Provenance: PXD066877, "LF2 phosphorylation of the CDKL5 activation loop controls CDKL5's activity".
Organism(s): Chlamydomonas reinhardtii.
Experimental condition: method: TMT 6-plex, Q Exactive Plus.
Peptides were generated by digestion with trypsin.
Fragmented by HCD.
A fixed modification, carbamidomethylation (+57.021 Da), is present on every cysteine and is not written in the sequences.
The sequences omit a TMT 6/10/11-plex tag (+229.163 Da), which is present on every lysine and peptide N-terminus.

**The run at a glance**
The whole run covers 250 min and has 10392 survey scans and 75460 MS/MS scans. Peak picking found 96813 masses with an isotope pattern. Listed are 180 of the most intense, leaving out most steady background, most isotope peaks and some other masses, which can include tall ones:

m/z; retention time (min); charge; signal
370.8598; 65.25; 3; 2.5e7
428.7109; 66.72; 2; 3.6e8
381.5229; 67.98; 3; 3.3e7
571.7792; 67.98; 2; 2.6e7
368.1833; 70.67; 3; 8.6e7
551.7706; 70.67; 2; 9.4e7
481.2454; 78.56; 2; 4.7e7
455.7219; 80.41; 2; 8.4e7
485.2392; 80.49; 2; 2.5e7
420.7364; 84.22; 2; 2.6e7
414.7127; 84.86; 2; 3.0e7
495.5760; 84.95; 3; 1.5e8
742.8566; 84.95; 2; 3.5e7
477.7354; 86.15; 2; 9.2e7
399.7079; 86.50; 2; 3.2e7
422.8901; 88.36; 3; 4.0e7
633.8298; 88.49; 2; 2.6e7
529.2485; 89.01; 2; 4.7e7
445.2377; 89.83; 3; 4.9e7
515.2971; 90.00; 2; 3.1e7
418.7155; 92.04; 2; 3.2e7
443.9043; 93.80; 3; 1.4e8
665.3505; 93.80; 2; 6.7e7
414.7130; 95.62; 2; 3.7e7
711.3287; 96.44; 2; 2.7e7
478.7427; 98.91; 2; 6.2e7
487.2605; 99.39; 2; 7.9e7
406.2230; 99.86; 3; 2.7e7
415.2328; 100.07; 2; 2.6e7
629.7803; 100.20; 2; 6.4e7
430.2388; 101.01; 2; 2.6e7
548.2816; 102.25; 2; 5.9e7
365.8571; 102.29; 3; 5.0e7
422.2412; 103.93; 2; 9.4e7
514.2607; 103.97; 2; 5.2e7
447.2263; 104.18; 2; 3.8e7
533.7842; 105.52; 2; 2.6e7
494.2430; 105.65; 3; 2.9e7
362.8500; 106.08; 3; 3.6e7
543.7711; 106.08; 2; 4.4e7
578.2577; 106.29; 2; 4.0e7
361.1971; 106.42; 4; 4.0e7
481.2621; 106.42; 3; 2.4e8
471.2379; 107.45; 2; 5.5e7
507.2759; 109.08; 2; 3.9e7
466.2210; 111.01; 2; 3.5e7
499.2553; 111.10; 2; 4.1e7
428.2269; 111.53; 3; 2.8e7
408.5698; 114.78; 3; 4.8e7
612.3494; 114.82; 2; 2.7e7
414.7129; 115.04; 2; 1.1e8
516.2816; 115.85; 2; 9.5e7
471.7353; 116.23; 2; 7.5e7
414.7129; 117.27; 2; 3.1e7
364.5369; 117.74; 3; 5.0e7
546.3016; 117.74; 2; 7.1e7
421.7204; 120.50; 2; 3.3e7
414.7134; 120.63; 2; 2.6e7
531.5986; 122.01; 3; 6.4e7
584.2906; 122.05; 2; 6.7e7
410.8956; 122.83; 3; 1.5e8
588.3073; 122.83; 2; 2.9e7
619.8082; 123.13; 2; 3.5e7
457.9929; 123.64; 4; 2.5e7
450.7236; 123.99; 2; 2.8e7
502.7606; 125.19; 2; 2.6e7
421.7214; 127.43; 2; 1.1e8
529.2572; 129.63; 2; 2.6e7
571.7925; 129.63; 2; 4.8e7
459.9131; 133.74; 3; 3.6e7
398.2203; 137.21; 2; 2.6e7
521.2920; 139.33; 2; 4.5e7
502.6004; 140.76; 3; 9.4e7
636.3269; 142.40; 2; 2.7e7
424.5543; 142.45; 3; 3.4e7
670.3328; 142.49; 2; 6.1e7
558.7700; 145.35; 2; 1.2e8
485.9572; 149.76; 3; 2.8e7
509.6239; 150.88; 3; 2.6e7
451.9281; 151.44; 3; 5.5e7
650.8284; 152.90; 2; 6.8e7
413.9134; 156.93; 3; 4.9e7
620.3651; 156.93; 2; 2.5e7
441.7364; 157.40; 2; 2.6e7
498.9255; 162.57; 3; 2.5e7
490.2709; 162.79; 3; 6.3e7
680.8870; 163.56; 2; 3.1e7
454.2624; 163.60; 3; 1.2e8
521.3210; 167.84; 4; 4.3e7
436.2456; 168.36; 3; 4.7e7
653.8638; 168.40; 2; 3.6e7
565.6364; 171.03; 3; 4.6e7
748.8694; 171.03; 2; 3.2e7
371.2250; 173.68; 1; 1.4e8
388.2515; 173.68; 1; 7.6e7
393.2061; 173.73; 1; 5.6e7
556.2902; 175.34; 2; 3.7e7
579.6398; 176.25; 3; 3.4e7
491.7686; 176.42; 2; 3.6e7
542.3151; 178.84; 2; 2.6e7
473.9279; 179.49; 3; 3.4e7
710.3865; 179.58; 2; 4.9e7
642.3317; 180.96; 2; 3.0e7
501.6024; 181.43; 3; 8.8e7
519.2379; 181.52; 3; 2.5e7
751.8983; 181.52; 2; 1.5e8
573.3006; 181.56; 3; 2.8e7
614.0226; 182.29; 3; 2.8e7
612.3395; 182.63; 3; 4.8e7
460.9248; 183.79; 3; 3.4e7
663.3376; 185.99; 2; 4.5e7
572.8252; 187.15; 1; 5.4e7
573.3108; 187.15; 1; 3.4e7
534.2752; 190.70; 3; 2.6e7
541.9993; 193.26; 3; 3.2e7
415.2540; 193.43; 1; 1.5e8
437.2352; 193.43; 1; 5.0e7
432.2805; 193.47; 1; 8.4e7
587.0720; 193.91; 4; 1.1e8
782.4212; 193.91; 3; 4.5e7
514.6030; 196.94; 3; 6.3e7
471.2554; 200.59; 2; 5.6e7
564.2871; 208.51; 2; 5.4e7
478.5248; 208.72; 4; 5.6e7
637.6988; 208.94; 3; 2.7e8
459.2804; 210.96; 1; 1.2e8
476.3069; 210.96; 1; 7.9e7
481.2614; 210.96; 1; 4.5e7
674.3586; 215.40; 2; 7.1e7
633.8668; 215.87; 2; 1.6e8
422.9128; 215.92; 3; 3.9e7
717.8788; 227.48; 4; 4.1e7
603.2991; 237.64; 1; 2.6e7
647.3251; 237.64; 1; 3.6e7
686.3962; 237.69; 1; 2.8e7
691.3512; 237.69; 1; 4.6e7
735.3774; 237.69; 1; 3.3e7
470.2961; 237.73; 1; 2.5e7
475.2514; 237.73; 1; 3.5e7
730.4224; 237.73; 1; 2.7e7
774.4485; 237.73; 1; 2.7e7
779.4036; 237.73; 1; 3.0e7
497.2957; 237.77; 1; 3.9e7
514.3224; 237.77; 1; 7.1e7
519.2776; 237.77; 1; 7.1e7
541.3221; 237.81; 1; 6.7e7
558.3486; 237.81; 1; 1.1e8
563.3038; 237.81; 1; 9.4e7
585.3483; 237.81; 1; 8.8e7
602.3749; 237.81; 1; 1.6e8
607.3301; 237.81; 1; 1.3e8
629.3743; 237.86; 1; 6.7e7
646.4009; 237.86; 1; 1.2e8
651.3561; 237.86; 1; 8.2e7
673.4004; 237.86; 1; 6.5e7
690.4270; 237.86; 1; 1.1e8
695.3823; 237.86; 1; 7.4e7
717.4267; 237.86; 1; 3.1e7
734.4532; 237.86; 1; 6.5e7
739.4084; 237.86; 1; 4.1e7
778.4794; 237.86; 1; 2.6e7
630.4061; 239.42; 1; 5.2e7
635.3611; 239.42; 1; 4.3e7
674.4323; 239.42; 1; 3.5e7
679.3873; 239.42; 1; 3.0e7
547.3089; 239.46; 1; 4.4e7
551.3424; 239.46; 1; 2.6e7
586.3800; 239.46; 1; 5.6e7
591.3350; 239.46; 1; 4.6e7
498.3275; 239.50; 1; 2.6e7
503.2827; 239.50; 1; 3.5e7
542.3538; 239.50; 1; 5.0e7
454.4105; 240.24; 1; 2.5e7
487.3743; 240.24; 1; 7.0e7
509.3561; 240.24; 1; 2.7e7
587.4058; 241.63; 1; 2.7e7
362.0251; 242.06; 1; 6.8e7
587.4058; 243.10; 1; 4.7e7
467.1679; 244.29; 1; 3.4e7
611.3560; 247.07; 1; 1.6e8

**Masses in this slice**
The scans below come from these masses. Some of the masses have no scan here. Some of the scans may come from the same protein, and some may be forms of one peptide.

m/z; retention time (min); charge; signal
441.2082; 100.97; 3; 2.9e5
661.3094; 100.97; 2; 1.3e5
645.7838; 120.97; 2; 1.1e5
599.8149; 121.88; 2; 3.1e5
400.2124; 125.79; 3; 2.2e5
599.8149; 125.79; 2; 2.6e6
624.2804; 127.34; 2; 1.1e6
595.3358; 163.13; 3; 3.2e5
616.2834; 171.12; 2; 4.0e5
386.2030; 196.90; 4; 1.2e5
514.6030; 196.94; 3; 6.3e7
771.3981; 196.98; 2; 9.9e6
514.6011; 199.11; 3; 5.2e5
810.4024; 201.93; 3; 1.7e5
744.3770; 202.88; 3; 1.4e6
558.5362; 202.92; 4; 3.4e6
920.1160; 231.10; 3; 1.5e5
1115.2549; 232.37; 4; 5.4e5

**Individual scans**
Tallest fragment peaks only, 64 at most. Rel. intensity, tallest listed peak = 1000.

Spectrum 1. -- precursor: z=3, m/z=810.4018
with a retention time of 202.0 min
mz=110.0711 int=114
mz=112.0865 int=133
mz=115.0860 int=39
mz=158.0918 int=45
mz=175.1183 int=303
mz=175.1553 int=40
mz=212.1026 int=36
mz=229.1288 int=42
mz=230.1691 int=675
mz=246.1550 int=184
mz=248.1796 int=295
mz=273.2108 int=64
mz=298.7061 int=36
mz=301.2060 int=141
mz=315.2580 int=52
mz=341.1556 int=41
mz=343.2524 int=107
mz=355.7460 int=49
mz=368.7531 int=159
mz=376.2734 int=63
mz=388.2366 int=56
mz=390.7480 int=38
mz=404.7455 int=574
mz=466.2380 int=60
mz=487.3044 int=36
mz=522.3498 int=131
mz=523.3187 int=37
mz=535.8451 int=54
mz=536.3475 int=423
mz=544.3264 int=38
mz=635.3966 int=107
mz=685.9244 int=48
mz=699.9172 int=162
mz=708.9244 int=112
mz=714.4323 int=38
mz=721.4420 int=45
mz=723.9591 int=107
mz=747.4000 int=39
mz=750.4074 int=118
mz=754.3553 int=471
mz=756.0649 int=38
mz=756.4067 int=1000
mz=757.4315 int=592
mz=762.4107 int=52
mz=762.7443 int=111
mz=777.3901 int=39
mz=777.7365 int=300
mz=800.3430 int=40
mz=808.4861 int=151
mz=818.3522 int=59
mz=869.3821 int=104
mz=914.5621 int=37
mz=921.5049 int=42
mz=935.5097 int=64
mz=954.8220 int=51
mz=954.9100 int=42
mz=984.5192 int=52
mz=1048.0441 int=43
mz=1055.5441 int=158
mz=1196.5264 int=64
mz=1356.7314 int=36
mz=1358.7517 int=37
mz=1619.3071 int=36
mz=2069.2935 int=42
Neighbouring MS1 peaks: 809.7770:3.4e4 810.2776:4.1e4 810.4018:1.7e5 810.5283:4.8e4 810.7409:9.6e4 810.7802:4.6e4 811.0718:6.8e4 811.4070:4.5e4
Assignments: none made
Interpretation: no confident match

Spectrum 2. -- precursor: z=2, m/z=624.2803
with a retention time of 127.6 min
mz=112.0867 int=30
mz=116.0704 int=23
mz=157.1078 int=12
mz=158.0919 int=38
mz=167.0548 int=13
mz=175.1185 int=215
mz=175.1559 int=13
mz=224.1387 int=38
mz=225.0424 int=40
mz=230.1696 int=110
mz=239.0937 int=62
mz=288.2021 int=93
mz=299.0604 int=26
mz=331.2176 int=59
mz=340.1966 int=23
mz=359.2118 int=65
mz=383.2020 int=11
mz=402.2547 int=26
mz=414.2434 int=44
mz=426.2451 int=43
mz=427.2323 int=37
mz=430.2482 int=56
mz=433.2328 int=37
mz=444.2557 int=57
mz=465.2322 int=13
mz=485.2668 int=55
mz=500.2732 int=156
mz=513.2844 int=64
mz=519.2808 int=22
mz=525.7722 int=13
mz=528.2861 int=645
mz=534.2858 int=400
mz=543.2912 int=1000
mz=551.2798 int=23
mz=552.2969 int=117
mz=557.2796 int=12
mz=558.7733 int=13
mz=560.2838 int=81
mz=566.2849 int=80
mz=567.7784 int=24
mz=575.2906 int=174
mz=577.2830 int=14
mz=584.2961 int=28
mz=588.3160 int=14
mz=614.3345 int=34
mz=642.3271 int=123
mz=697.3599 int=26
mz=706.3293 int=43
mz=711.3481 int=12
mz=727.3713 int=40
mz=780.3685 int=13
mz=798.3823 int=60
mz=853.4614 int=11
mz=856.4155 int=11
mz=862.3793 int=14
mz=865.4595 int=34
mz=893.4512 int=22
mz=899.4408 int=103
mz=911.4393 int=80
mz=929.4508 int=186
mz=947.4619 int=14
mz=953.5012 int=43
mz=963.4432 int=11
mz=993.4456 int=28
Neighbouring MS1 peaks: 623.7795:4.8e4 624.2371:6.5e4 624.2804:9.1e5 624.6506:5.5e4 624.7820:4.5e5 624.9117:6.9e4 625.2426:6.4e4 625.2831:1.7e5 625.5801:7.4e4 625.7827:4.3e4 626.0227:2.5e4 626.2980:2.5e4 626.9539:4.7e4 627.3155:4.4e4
Assignments: 175.1185 (y1), 575.2906 (p-H3PO4++), 642.3271 (b4-CH4SO), 230.1696 (intact tag), 288.2021 (y2), 359.2118 (b1), 513.2844 (b3-CH4SO), 331.2176 (a1), 444.2557 (y4-H3PO4), 430.2482 (b2), 706.3293 (b4), 158.0919 (y1-NH3), 112.0867 (Imm-R-NH3), 402.2547 (a2), 577.2830 (b3), 862.3793 (b6-H3PO4), 157.1078 (y1-H2O)
Interpretation: EAM(ox)ESS(ph)IR
Estimated confidence: about even, 55%
Runners-up: EAM(ox)ES(ph)SIR (about even, 40%)
The fragments leave the site open.
Source protein: Tektin (CHLREDRAFT_24358, A8J8F6)

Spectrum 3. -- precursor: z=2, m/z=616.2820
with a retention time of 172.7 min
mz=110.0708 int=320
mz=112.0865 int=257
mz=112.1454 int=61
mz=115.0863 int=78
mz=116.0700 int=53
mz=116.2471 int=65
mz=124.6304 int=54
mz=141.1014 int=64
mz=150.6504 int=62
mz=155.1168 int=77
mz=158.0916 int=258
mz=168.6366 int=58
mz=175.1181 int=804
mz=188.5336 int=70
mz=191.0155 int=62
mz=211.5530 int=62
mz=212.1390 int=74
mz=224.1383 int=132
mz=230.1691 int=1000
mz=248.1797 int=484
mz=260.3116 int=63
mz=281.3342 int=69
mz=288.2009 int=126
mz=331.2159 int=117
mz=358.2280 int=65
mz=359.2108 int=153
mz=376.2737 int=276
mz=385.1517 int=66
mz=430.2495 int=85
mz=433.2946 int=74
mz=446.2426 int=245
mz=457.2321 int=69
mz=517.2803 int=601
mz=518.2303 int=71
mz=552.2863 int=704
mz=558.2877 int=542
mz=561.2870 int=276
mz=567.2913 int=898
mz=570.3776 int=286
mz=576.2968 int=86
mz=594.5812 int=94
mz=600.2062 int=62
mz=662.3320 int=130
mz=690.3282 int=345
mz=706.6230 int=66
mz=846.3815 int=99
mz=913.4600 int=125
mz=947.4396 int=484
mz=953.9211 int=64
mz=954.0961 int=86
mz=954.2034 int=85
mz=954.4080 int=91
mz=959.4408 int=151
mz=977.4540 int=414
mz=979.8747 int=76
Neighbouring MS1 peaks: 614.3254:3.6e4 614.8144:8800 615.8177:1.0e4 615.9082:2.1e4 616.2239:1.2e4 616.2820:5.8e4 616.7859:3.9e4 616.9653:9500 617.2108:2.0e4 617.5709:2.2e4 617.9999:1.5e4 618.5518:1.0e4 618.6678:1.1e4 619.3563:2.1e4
Assignments: 230.1691 (intact tag), 567.2913 (p-H3PO4++), 175.1181 (y1), 690.3282 (b4), 561.2870 (b3), 158.0916 (y1-NH3), 112.0865 (Imm-R-NH3), 359.2108 (b1), 662.3320 (a4), 288.2009 (y2), 331.2159 (a1), 846.3815 (b6-H3PO4), 430.2495 (b2)
Interpretation: EAMESS(ph)IR
Estimated confidence: more likely than not, 70%
Runners-up: EAMES(ph)SIR (less likely, 30%)
The fragments leave the site open.
Source protein: Tektin (CHLREDRAFT_24358, A8J8F6)

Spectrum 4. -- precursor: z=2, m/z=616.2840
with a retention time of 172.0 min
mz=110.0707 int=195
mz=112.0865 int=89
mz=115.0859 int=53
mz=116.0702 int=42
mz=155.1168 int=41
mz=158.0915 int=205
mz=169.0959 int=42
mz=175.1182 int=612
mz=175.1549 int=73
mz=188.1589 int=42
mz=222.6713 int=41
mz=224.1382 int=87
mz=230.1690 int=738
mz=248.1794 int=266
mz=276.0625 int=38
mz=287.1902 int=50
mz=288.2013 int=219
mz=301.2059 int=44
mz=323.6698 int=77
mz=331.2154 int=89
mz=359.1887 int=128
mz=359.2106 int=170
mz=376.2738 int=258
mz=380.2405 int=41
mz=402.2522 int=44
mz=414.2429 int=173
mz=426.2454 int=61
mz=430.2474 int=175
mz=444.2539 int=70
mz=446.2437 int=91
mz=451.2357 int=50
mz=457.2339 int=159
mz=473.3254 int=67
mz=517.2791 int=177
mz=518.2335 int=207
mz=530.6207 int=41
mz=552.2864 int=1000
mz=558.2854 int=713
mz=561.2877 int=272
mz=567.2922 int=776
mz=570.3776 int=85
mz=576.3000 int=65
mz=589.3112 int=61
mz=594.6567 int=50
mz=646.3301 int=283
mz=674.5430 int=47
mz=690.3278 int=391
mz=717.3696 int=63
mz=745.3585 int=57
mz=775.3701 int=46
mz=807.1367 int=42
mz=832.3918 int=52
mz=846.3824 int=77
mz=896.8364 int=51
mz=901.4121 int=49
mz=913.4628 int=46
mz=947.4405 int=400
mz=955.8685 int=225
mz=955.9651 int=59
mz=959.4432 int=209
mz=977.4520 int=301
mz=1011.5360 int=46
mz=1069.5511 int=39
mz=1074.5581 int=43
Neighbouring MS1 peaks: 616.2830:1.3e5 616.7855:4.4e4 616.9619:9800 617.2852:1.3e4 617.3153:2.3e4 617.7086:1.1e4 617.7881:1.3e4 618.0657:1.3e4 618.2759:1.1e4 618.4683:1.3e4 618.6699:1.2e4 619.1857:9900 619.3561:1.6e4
Assignments: 567.2922 (p-H3PO4++), 230.1690 (intact tag), 175.1182 (y1), 690.3278 (b4), 561.2877 (b3), 288.2013 (y2), 158.0915 (y1-NH3), 430.2474 (b2), 359.2106 (b1), 331.2154 (a1), 112.0865 (Imm-R-NH3), 846.3824 (b6-H3PO4), 444.2539 (y4-H3PO4), 775.3701 (y7-H3PO4), 402.2522 (a2)
Interpretation: EAMESS(ph)IR
Estimated confidence: more likely than not, 80%
Runners-up: EAMES(ph)SIR (less likely, 15%)
The fragments leave the site open.
Source protein: Tektin (CHLREDRAFT_24358, A8J8F6)

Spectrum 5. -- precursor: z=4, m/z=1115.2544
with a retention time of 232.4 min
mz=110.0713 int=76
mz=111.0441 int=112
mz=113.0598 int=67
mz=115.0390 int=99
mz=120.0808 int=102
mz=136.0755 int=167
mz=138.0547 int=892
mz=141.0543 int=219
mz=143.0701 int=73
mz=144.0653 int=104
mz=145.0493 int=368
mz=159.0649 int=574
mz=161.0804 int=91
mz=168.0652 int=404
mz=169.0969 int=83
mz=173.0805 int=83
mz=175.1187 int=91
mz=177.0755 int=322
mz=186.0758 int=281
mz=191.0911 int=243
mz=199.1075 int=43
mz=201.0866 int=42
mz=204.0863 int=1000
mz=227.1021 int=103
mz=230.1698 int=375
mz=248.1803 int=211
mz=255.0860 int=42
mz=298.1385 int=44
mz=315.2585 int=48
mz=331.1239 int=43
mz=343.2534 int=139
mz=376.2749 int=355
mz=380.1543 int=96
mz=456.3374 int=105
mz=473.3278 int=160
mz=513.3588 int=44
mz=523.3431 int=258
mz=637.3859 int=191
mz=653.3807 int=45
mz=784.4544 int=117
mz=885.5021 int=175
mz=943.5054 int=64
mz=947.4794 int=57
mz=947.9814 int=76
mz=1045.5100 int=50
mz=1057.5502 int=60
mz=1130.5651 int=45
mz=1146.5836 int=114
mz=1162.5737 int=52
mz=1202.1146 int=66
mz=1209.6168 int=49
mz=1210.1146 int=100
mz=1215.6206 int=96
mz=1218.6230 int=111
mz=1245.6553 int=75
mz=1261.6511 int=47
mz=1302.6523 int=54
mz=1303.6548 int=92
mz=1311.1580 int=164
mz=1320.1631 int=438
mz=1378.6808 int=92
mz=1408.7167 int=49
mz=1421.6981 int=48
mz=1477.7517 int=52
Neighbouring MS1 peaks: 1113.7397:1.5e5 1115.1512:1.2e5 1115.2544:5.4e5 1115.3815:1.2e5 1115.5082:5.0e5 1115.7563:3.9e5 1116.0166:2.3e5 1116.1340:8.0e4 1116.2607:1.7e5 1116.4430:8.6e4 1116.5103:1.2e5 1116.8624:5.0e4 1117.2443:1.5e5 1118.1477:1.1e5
Assignments: none made
Interpretation: none found

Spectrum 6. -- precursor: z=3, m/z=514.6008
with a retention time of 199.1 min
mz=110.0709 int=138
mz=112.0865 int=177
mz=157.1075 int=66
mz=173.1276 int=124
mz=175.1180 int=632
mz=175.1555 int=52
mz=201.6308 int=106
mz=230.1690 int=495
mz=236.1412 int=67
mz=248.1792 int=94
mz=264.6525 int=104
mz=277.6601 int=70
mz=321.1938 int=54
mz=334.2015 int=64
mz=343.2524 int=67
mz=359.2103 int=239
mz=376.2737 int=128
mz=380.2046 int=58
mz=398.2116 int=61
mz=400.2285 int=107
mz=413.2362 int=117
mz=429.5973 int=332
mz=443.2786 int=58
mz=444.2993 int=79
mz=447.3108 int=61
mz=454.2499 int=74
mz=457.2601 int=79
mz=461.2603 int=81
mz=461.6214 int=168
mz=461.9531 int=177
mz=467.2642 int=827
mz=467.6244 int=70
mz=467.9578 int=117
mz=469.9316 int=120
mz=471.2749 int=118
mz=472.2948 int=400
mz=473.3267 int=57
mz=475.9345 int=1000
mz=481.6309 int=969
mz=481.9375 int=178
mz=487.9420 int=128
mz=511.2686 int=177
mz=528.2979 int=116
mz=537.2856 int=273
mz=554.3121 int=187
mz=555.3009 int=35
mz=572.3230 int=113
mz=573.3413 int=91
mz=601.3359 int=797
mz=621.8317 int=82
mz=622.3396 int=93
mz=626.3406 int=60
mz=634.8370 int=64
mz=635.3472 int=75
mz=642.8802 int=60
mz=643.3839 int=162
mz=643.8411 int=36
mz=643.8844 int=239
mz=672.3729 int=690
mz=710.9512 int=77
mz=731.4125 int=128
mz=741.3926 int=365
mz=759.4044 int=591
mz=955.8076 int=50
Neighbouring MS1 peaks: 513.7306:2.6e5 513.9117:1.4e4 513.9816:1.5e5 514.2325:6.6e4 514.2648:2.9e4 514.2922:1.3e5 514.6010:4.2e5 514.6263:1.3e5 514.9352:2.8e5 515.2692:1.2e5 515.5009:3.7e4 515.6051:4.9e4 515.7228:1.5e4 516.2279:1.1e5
Assignments: 601.3359 (b3), 672.3729 (b4), 175.1180 (y1), 759.4044 (b5), 230.1690 (intact tag), 472.2948 (b2), 741.3926 (b5-H2O), 359.2103 (b1), 481.9375 (p-H3PO4+++), 112.0865 (Imm-R-NH3), 731.4125 (a5), 471.2749 (y4-H3PO4), 572.3230 (y5-H3PO4), 201.6308 (y3++), 573.3413 (a3), 444.2993 (a2), 635.3472 (b10-H3PO4++), 236.1412 (y4-H3PO4++), 157.1075 (y1-H2O)
Interpretation: ELEASLTS(ph)ARR
Estimated confidence: highly likely, 95%
Runners-up: none close
Source protein: Tektin (CHLREDRAFT_24358, A8J8F6)

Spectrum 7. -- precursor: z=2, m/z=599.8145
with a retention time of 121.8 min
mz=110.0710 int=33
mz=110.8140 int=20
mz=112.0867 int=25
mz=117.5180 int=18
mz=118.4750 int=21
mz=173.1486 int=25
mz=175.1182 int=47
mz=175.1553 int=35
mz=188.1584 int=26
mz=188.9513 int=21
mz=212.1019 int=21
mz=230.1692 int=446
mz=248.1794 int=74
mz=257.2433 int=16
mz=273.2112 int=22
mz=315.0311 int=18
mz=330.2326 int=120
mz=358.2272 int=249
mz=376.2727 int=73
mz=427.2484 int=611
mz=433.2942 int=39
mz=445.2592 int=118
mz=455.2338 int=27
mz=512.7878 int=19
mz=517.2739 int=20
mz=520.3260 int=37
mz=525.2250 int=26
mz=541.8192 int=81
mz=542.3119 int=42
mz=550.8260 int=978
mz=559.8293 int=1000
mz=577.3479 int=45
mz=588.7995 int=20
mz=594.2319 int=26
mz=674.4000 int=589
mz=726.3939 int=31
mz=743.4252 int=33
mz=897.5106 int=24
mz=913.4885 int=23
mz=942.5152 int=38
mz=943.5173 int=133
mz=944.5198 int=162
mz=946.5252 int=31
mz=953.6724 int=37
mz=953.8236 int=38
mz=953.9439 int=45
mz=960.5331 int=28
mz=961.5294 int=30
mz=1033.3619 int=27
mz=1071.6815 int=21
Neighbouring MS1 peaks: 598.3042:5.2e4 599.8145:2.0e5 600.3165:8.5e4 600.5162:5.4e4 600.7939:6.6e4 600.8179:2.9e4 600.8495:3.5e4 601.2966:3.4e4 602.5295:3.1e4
Assignments: 550.8260 (p-H3PO4++), 427.2484 (b2-H3PO4), 674.4000 (y5), 230.1692 (intact tag), 358.2272 (b1), 330.2326 (a1), 376.2727 (y1), 577.3479 (y4), 433.2942 (y2), 520.3260 (y3), 743.4252 (y6-H3PO4), 525.2250 (b2)
Interpretation: QS(ph)PGSGK
Estimated confidence: almost certain, 99%
Runners-up: none close
Source protein: Uncharacterized protein (CHLRE_16g657650v5, A8J8I8)

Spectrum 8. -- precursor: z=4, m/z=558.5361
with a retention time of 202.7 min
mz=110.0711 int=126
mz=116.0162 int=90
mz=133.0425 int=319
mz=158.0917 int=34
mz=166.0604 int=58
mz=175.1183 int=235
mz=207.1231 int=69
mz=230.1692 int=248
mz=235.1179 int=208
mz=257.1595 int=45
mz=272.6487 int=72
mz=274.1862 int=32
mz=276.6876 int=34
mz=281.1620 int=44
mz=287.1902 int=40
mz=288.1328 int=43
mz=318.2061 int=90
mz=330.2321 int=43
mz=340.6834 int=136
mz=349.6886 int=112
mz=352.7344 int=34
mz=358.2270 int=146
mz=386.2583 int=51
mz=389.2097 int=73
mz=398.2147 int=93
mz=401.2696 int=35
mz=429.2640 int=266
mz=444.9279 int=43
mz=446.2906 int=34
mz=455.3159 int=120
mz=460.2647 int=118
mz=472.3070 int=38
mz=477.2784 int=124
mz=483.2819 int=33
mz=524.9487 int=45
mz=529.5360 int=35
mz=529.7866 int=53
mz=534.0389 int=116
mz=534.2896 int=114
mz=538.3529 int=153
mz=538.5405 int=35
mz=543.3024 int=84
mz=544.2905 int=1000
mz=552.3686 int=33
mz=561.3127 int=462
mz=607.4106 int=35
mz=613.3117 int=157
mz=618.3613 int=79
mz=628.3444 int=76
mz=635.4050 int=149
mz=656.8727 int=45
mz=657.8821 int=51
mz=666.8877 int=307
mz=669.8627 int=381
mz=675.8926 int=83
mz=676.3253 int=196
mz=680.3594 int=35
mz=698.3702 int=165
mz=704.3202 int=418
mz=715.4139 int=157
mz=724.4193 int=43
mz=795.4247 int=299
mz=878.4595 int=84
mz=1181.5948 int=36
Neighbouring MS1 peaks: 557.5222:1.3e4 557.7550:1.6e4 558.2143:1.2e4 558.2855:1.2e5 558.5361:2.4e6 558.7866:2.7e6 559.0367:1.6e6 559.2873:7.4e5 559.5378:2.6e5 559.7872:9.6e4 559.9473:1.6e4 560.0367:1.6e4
Assignments: 544.2905 (b4), 561.3127 (y4), 704.3202 (b5), 669.8627 (b9-H3PO4++), 133.0425 (Imm-C(cam)), 666.8877 (y9-H3PO4++), 795.4247 (y6), 429.2640 (b3), 230.1692 (intact tag), 175.1183 (y1), 235.1179 (PH internal), 676.3253 (a5), 698.3702 (y5), 715.4139 (y10-H3PO4++), 358.2270 (b2), 340.6834 (y5-H2O++), 110.0711 (Imm-H), 455.3159 (PK internal), 460.2647 (y3), 534.0389 (p-H3PO4++++), 534.2896 (p-H3PO4++++ isotope), 349.6886 (y5++), 398.2147 (y6++), 878.4595 (y7-H3PO4), 543.3024 (y4-H2O), 618.3613 (y8-H3PO4++), 628.3444 (b8++), 389.2097 (y6-H2O++), 272.6487 (y4-NH3++), 207.1231 (PH-CO internal), 257.1595 (y2-NH3), 281.1620 (y4++), 330.2321 (a2), 288.1328 (TW internal), 287.1902 (b1), 401.2696 (a3), 680.3594 (y5-H2O), 158.0917 (y1-NH3), 552.3686 (PPK internal), 274.1862 (y2)
Interpretation: GAADCPPKT(ph)PHTWVR
Estimated confidence: almost certain, 99%
Runners-up: none close
Source protein: Tektin (CHLREDRAFT_24358, A8J8F6)

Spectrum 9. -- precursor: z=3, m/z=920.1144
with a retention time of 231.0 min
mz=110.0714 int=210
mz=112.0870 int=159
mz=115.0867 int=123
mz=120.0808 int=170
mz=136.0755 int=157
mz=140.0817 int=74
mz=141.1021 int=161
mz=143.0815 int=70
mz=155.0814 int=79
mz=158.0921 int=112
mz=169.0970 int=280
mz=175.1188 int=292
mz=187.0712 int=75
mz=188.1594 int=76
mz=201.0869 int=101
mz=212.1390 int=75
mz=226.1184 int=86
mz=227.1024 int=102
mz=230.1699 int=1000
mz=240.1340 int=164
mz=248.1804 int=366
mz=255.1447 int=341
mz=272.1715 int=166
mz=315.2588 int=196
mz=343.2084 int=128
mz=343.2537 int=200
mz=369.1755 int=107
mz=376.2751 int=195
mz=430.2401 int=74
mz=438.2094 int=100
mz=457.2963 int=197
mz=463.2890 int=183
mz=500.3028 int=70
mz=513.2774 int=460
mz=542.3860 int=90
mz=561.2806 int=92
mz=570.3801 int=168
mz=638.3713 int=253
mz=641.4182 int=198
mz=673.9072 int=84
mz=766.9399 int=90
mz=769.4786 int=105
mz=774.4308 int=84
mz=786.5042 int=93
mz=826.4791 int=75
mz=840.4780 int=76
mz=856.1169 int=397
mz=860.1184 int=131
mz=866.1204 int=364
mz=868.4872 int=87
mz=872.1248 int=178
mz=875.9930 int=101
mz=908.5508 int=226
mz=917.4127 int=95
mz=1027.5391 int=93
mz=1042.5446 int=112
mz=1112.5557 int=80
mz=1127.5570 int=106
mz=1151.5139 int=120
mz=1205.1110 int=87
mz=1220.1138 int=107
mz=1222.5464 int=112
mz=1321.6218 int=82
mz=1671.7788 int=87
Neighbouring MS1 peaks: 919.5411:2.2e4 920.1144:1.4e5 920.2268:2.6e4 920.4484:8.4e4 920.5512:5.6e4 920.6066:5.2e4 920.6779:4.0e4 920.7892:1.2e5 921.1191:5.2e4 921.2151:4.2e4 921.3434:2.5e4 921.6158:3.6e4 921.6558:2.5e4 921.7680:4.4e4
Assignments: 230.1699 (intact tag), 255.1447 (y2-NH3), 175.1188 (y1), 638.3713 (b10-H3PO4++), 908.5508 (b6-NH3), 343.2537 (b1), 641.4182 (b4), 457.2963 (b2), 315.2588 (a1), 463.2890 (b6++), 120.0808 (Imm-F), 570.3801 (b3), 272.1715 (y2), 112.0870 (Imm-R-NH3), 343.2084 (y3), 1151.5139 (y21++), 158.0921 (y1-NH3), 1222.5464 (y12-CH4SO), 769.4786 (b5), 875.9930 (b15-H3PO4++), 917.4127 (y9-CH4SO), 561.2806 (y5), 542.3860 (a3), 766.9399 (b13-H3PO4++), 1321.6218 (y13-CH4SO), 840.4780 (b14-H3PO4++), 430.2401 (y4)
Interpretation: INLAQRPPSS(ph)VASFAM(ox)SDMSAPR
Estimated confidence: more likely than not, 65%
Runners-up: INLAQRPPS(ph)SVASFAM(ox)SDMSAPR (less likely, 25%)
The fragments leave the site open.
Source protein: Tektin (CHLREDRAFT_24358, A8J8F6)

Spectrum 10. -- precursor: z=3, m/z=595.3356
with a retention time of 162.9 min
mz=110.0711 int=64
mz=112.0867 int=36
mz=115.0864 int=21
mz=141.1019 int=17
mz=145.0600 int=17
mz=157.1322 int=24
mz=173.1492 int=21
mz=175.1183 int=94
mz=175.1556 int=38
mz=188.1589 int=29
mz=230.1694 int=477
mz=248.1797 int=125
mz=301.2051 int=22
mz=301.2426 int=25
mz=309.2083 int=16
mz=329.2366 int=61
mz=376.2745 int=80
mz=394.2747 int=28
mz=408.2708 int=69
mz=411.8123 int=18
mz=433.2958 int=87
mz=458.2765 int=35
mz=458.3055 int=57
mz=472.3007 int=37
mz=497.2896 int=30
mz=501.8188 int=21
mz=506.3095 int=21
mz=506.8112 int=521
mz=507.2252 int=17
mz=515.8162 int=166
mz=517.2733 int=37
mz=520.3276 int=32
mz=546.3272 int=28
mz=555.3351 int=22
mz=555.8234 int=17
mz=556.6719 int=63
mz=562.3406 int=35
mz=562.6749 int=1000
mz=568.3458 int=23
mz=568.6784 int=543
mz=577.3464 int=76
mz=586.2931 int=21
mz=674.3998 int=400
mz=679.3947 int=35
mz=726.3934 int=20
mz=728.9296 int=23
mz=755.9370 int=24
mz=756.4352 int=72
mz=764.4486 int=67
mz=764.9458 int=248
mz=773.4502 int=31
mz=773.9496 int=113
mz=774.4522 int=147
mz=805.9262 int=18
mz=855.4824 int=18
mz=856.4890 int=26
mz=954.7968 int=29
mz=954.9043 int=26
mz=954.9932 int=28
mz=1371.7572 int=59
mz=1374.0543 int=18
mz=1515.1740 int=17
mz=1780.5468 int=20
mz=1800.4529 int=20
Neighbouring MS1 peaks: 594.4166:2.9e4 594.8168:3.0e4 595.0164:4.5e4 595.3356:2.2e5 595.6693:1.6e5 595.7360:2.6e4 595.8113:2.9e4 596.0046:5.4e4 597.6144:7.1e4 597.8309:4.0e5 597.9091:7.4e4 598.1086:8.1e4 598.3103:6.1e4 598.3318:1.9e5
Compared with scan 7, the neutral mass is about 585.37 Da heavier. The peaks in common include that scan's y1, y2, y3, y4 and y5.
Assignments: 562.6749 (p-H3PO4+++), 506.8112 (b5-H3PO4++), 230.1694 (intact tag), 674.3998 (y5), 433.2958 (y2), 376.2745 (y1), 577.3464 (y4), 408.2708 (b3++), 329.2366 (b1), 472.3007 (b4++), 679.3947 (y9-H3PO4++), 458.2765 (b2), 520.3276 (y3), 301.2426 (a1), 555.3351 (b6-H3PO4++), 145.0600 (GS internal)
Interpretation: VEKQS(ph)PGSGK
Estimated confidence: almost certain, 99%
Runners-up: none close
Source protein: Uncharacterized protein (CHLRE_16g657650v5, A8J8I8)

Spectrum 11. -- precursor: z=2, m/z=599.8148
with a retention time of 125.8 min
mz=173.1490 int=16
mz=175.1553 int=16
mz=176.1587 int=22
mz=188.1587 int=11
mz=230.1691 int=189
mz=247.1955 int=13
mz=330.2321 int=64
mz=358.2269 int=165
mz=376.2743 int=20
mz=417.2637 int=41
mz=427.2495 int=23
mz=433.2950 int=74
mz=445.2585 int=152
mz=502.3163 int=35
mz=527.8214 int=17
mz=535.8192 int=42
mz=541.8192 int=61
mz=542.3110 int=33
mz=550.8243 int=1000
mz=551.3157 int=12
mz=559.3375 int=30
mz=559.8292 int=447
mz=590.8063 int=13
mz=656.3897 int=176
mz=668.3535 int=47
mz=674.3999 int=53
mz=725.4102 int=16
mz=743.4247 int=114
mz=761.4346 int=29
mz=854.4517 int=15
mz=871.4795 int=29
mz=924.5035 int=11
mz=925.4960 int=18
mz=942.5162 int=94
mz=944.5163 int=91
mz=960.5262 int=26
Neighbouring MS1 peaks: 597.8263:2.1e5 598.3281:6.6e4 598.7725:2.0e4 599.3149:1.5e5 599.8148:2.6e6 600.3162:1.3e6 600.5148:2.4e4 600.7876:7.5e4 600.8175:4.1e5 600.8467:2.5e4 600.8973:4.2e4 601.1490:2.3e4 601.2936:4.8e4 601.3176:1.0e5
The same precursor as scan 7, but 4 min later. A modification may sit on another residue here, which would move the fragments between the two sites. Shared peaks include scan 7's b1, y1 and y2.
Assignments: 550.8243 (p-H3PO4++), 230.1691 (intact tag), 656.3897 (y5-H3PO4), 358.2269 (b1), 445.2585 (b2), 743.4247 (y6-H3PO4), 433.2950 (y2), 330.2321 (a1), 668.3535 (b5-H3PO4), 417.2637 (a2), 502.3163 (y3-H3PO4), 542.3110 (b3), 559.3375 (y4-H3PO4), 427.2495 (b2-H2O), 376.2743 (y1), 590.8063 (p-H2O++)
Interpretation: QSPGS(ph)GK
Estimated confidence: almost certain, 98%
Runners-up: none close
Source protein: Uncharacterized protein (CHLRE_16g657650v5, A8J8I8)

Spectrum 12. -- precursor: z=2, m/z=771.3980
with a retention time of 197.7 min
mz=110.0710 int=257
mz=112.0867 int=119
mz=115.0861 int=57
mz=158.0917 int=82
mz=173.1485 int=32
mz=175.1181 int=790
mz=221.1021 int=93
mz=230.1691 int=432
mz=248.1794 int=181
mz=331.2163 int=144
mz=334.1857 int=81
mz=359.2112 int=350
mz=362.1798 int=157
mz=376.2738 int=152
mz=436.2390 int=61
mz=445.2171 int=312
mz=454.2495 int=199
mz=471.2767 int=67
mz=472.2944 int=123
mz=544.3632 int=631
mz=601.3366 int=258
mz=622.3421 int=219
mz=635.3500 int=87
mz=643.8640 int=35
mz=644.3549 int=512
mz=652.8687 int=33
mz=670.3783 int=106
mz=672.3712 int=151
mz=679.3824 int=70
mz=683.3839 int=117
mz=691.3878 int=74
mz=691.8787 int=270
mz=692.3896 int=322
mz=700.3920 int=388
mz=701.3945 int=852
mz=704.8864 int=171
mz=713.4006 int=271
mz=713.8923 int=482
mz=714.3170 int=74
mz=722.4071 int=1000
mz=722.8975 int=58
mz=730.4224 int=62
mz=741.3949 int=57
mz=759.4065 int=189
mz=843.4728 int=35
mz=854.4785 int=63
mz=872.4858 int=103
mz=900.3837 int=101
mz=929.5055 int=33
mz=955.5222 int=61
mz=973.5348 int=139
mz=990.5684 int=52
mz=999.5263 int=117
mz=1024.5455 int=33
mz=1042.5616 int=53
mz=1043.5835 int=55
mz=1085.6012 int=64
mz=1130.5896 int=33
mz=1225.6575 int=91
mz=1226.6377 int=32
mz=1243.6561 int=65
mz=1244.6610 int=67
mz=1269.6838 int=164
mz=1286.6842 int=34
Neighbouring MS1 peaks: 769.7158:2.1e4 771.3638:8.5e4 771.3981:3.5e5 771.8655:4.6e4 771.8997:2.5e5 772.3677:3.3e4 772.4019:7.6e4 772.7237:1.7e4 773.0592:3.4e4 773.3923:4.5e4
Same neutral mass as scan 6, in a different charge state. Recurring here: that scan's b1, b2, b3, b4, b5 and y1.
Assignments: 722.4071 (p-H3PO4++), 175.1181 (y1), 230.1691 (intact tag), 359.2112 (b1), 601.3366 (b3), 759.4065 (b5), 1269.6838 (b10-H3PO4), 672.3712 (b4), 331.2163 (y2), 973.5348 (b7), 472.2944 (b2), 112.0867 (Imm-R-NH3), 872.4858 (b6), 635.3500 (b10-H3PO4++), 158.0917 (y1-NH3), 471.2767 (y4-H3PO4), 1085.6012 (y10-H3PO4), 854.4785 (b6-H2O), 955.5222 (b7-H2O), 741.3949 (b5-H2O), 1042.5616 (b8-H3PO4), 843.4728 (y8-H3PO4)
Interpretation: ELEASLTS(ph)ARR
Estimated confidence: almost certain, 98%
Runners-up: none close
Source protein: Tektin (CHLREDRAFT_24358, A8J8F6)

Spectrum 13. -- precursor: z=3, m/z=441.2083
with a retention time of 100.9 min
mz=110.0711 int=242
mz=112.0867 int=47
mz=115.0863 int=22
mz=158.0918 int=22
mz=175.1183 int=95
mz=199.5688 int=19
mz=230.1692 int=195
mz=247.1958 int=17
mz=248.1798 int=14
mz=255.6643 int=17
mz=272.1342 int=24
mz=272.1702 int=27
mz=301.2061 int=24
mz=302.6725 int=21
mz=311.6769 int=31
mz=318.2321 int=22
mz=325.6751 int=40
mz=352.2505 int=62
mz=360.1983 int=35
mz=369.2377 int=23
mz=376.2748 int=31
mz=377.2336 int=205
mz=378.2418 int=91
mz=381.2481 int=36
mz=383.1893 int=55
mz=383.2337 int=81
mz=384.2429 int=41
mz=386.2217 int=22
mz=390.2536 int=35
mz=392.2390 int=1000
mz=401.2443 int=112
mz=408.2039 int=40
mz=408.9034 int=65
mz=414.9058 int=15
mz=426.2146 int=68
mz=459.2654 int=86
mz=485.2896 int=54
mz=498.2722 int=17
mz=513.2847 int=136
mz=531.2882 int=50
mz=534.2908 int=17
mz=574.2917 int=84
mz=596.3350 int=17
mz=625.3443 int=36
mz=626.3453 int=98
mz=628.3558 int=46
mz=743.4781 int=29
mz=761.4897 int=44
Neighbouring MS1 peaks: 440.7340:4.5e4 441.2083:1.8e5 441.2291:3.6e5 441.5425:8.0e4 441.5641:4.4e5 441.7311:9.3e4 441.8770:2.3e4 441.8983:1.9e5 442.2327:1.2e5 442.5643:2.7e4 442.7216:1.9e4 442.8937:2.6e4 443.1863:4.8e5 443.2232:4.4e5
Assignments: 110.0711 (Imm-H), 230.1692 (intact tag), 513.2847 (b3-H3PO4), 175.1183 (y1), 459.2654 (y4), 574.2917 (y5), 383.1893 (b5-H3PO4++), 112.0867 (Imm-R-NH3), 384.2429 (b2-H3PO4), 325.6751 (b4-H3PO4++), 360.1983 (y3), 272.1342 (y2-NH3), 301.2061 (b1), 158.0918 (y1-NH3)
Interpretation: AT(ph)EHDVANR
Estimated confidence: almost certain, 99%
Runners-up: none close
Source protein: Tektin (CHLREDRAFT_24358, A8J8F6)

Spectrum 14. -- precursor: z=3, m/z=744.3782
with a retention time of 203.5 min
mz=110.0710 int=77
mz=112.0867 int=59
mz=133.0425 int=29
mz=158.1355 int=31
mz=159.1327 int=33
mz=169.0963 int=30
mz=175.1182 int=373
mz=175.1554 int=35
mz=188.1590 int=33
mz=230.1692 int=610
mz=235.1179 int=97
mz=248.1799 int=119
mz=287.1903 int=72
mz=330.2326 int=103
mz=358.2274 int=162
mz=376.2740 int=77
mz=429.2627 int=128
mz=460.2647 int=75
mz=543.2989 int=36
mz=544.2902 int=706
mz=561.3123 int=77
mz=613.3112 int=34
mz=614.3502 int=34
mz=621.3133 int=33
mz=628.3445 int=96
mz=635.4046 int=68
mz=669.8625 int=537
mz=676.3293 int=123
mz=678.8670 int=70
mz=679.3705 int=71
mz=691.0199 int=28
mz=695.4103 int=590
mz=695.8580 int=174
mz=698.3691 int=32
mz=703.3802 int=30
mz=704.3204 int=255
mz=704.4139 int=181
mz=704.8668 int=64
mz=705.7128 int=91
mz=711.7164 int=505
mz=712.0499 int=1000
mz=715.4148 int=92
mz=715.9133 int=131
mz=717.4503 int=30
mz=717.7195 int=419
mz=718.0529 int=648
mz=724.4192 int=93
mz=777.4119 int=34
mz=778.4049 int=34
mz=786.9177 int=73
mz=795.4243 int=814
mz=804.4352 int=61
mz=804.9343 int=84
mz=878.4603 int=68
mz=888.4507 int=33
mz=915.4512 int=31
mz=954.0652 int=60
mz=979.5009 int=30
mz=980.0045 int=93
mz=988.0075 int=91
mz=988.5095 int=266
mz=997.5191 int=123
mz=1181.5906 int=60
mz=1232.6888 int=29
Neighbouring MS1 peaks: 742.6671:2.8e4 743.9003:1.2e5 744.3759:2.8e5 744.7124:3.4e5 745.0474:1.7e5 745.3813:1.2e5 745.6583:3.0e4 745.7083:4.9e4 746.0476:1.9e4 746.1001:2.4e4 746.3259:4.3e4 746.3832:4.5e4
Same neutral mass as scan 8, at another charge. Shared peaks include scan 8's b4, b5, b8++, y1, y3, y4, y5 and y6.
Assignments: 712.0499 (p-H3PO4+++ isotope), 795.4243 (y6), 544.2902 (b4), 230.1692 (intact tag), 669.8625 (b9-H3PO4++), 711.7164 (p-H3PO4+++), 175.1182 (y1), 704.3204 (b5), 358.2274 (b2), 715.9133 (y10-H3PO4++ isotope), 429.2627 (b3), 676.3293 (a5), 330.2326 (a2), 235.1179 (PH internal), 628.3445 (b8++), 715.4148 (y10-H3PO4++), 110.0710 (Imm-H), 561.3123 (y4), 460.2647 (y3), 786.9177 (b11-H3PO4++), 287.1903 (b1), 878.4603 (y7-H3PO4), 112.0867 (Imm-R-NH3), 543.2989 (y4-H2O), 777.4119 (y6-H2O), 621.3133 (PHTWV internal), 698.3691 (y5), 133.0425 (Imm-C(cam))
Interpretation: GAADCPPKT(ph)PHTWVR
Estimated confidence: almost certain, 99%
Runners-up: none close
Source protein: Tektin (CHLREDRAFT_24358, A8J8F6)

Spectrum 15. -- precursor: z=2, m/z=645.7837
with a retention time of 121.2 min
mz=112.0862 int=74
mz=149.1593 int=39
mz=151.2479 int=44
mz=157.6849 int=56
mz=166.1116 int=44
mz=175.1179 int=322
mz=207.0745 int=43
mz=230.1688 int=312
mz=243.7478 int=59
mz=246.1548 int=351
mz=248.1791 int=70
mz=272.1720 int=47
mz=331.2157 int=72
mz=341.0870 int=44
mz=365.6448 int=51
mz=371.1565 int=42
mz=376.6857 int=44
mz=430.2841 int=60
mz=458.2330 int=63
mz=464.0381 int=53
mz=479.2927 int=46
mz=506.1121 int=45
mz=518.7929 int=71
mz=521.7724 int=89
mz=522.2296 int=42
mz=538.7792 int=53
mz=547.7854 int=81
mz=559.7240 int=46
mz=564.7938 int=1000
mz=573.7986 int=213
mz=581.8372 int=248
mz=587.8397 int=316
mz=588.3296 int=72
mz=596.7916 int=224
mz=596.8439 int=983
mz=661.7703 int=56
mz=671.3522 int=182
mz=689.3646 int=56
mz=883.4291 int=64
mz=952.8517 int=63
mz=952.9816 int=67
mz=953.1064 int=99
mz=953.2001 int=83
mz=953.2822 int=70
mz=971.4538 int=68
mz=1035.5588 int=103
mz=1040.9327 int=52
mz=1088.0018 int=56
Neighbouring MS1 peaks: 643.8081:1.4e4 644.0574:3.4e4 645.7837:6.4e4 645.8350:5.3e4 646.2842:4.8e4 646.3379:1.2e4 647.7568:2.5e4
Assignments: 246.1548 (y2), 175.1179 (y1), 230.1688 (intact tag), 596.7916 (p-H3PO4++), 671.3522 (b5-H3PO4), 112.0862 (Imm-R-NH3), 331.2157 (b1), 458.2330 (y4-CH4SO), 430.2841 (b2), 522.2296 (y4)
Interpretation: TVGS(ph)DM(ox)EAR
Estimated confidence: almost certain, 99%
Runners-up: none close
Source protein: Uncharacterized protein (CHLRE_02g147300v5, A0A2K3E3M7)

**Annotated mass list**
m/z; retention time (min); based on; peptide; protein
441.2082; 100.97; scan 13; AT(ph)EHDVANR; CHLREDRAFT_24358
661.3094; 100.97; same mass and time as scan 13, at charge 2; AT(ph)EHDVANR; CHLREDRAFT_24358
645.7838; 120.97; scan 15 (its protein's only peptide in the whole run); TVGS(ph)DM(ox)EAR; Uncharacterized protein (A0A2K3E3M7) (rests on one peptide)
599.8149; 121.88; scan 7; QS(ph)PGSGK; Uncharacterized protein (A8J8I8)
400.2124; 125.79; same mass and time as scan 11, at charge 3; QSPGS(ph)GK; Uncharacterized protein (A8J8I8)
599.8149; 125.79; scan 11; QSPGS(ph)GK; Uncharacterized protein (A8J8I8)
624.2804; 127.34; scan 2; EAM(ox)ESS(ph)IR (site uncertain); CHLREDRAFT_24358
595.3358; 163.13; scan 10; VEKQS(ph)PGSGK; Uncharacterized protein (A8J8I8)
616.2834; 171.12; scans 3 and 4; EAMESS(ph)IR (site uncertain); CHLREDRAFT_24358
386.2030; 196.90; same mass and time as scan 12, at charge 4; ELEASLTS(ph)ARR; CHLREDRAFT_24358
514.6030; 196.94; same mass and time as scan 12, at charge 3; ELEASLTS(ph)ARR; CHLREDRAFT_24358
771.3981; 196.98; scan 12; ELEASLTS(ph)ARR; CHLREDRAFT_24358
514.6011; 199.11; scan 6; ELEASLTS(ph)ARR; CHLREDRAFT_24358
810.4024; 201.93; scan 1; not assigned; -
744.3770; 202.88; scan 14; GAADCPPKT(ph)PHTWVR; CHLREDRAFT_24358
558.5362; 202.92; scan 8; GAADCPPKT(ph)PHTWVR; CHLREDRAFT_24358
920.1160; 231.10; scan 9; INLAQRPPSS(ph)VASFAM(ox)SDMSAPR (site uncertain); CHLREDRAFT_24358
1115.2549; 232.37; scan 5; not assigned; -

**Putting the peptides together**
- Scans 2, 3, 4, 6, 8, 9, 12, 13 and 14: 5 peptides of Tektin (CHLREDRAFT_24358, A8J8F6). These scans cover residues 228-242, 274-282, 419-441, 450-460 and 463-470 of its 482 residues.
- Scans 7, 10 and 11: 2 peptides of Uncharacterized protein (CHLRE_16g657650v5, A8J8I8). These scans cover residues 91-100 of its 125 residues.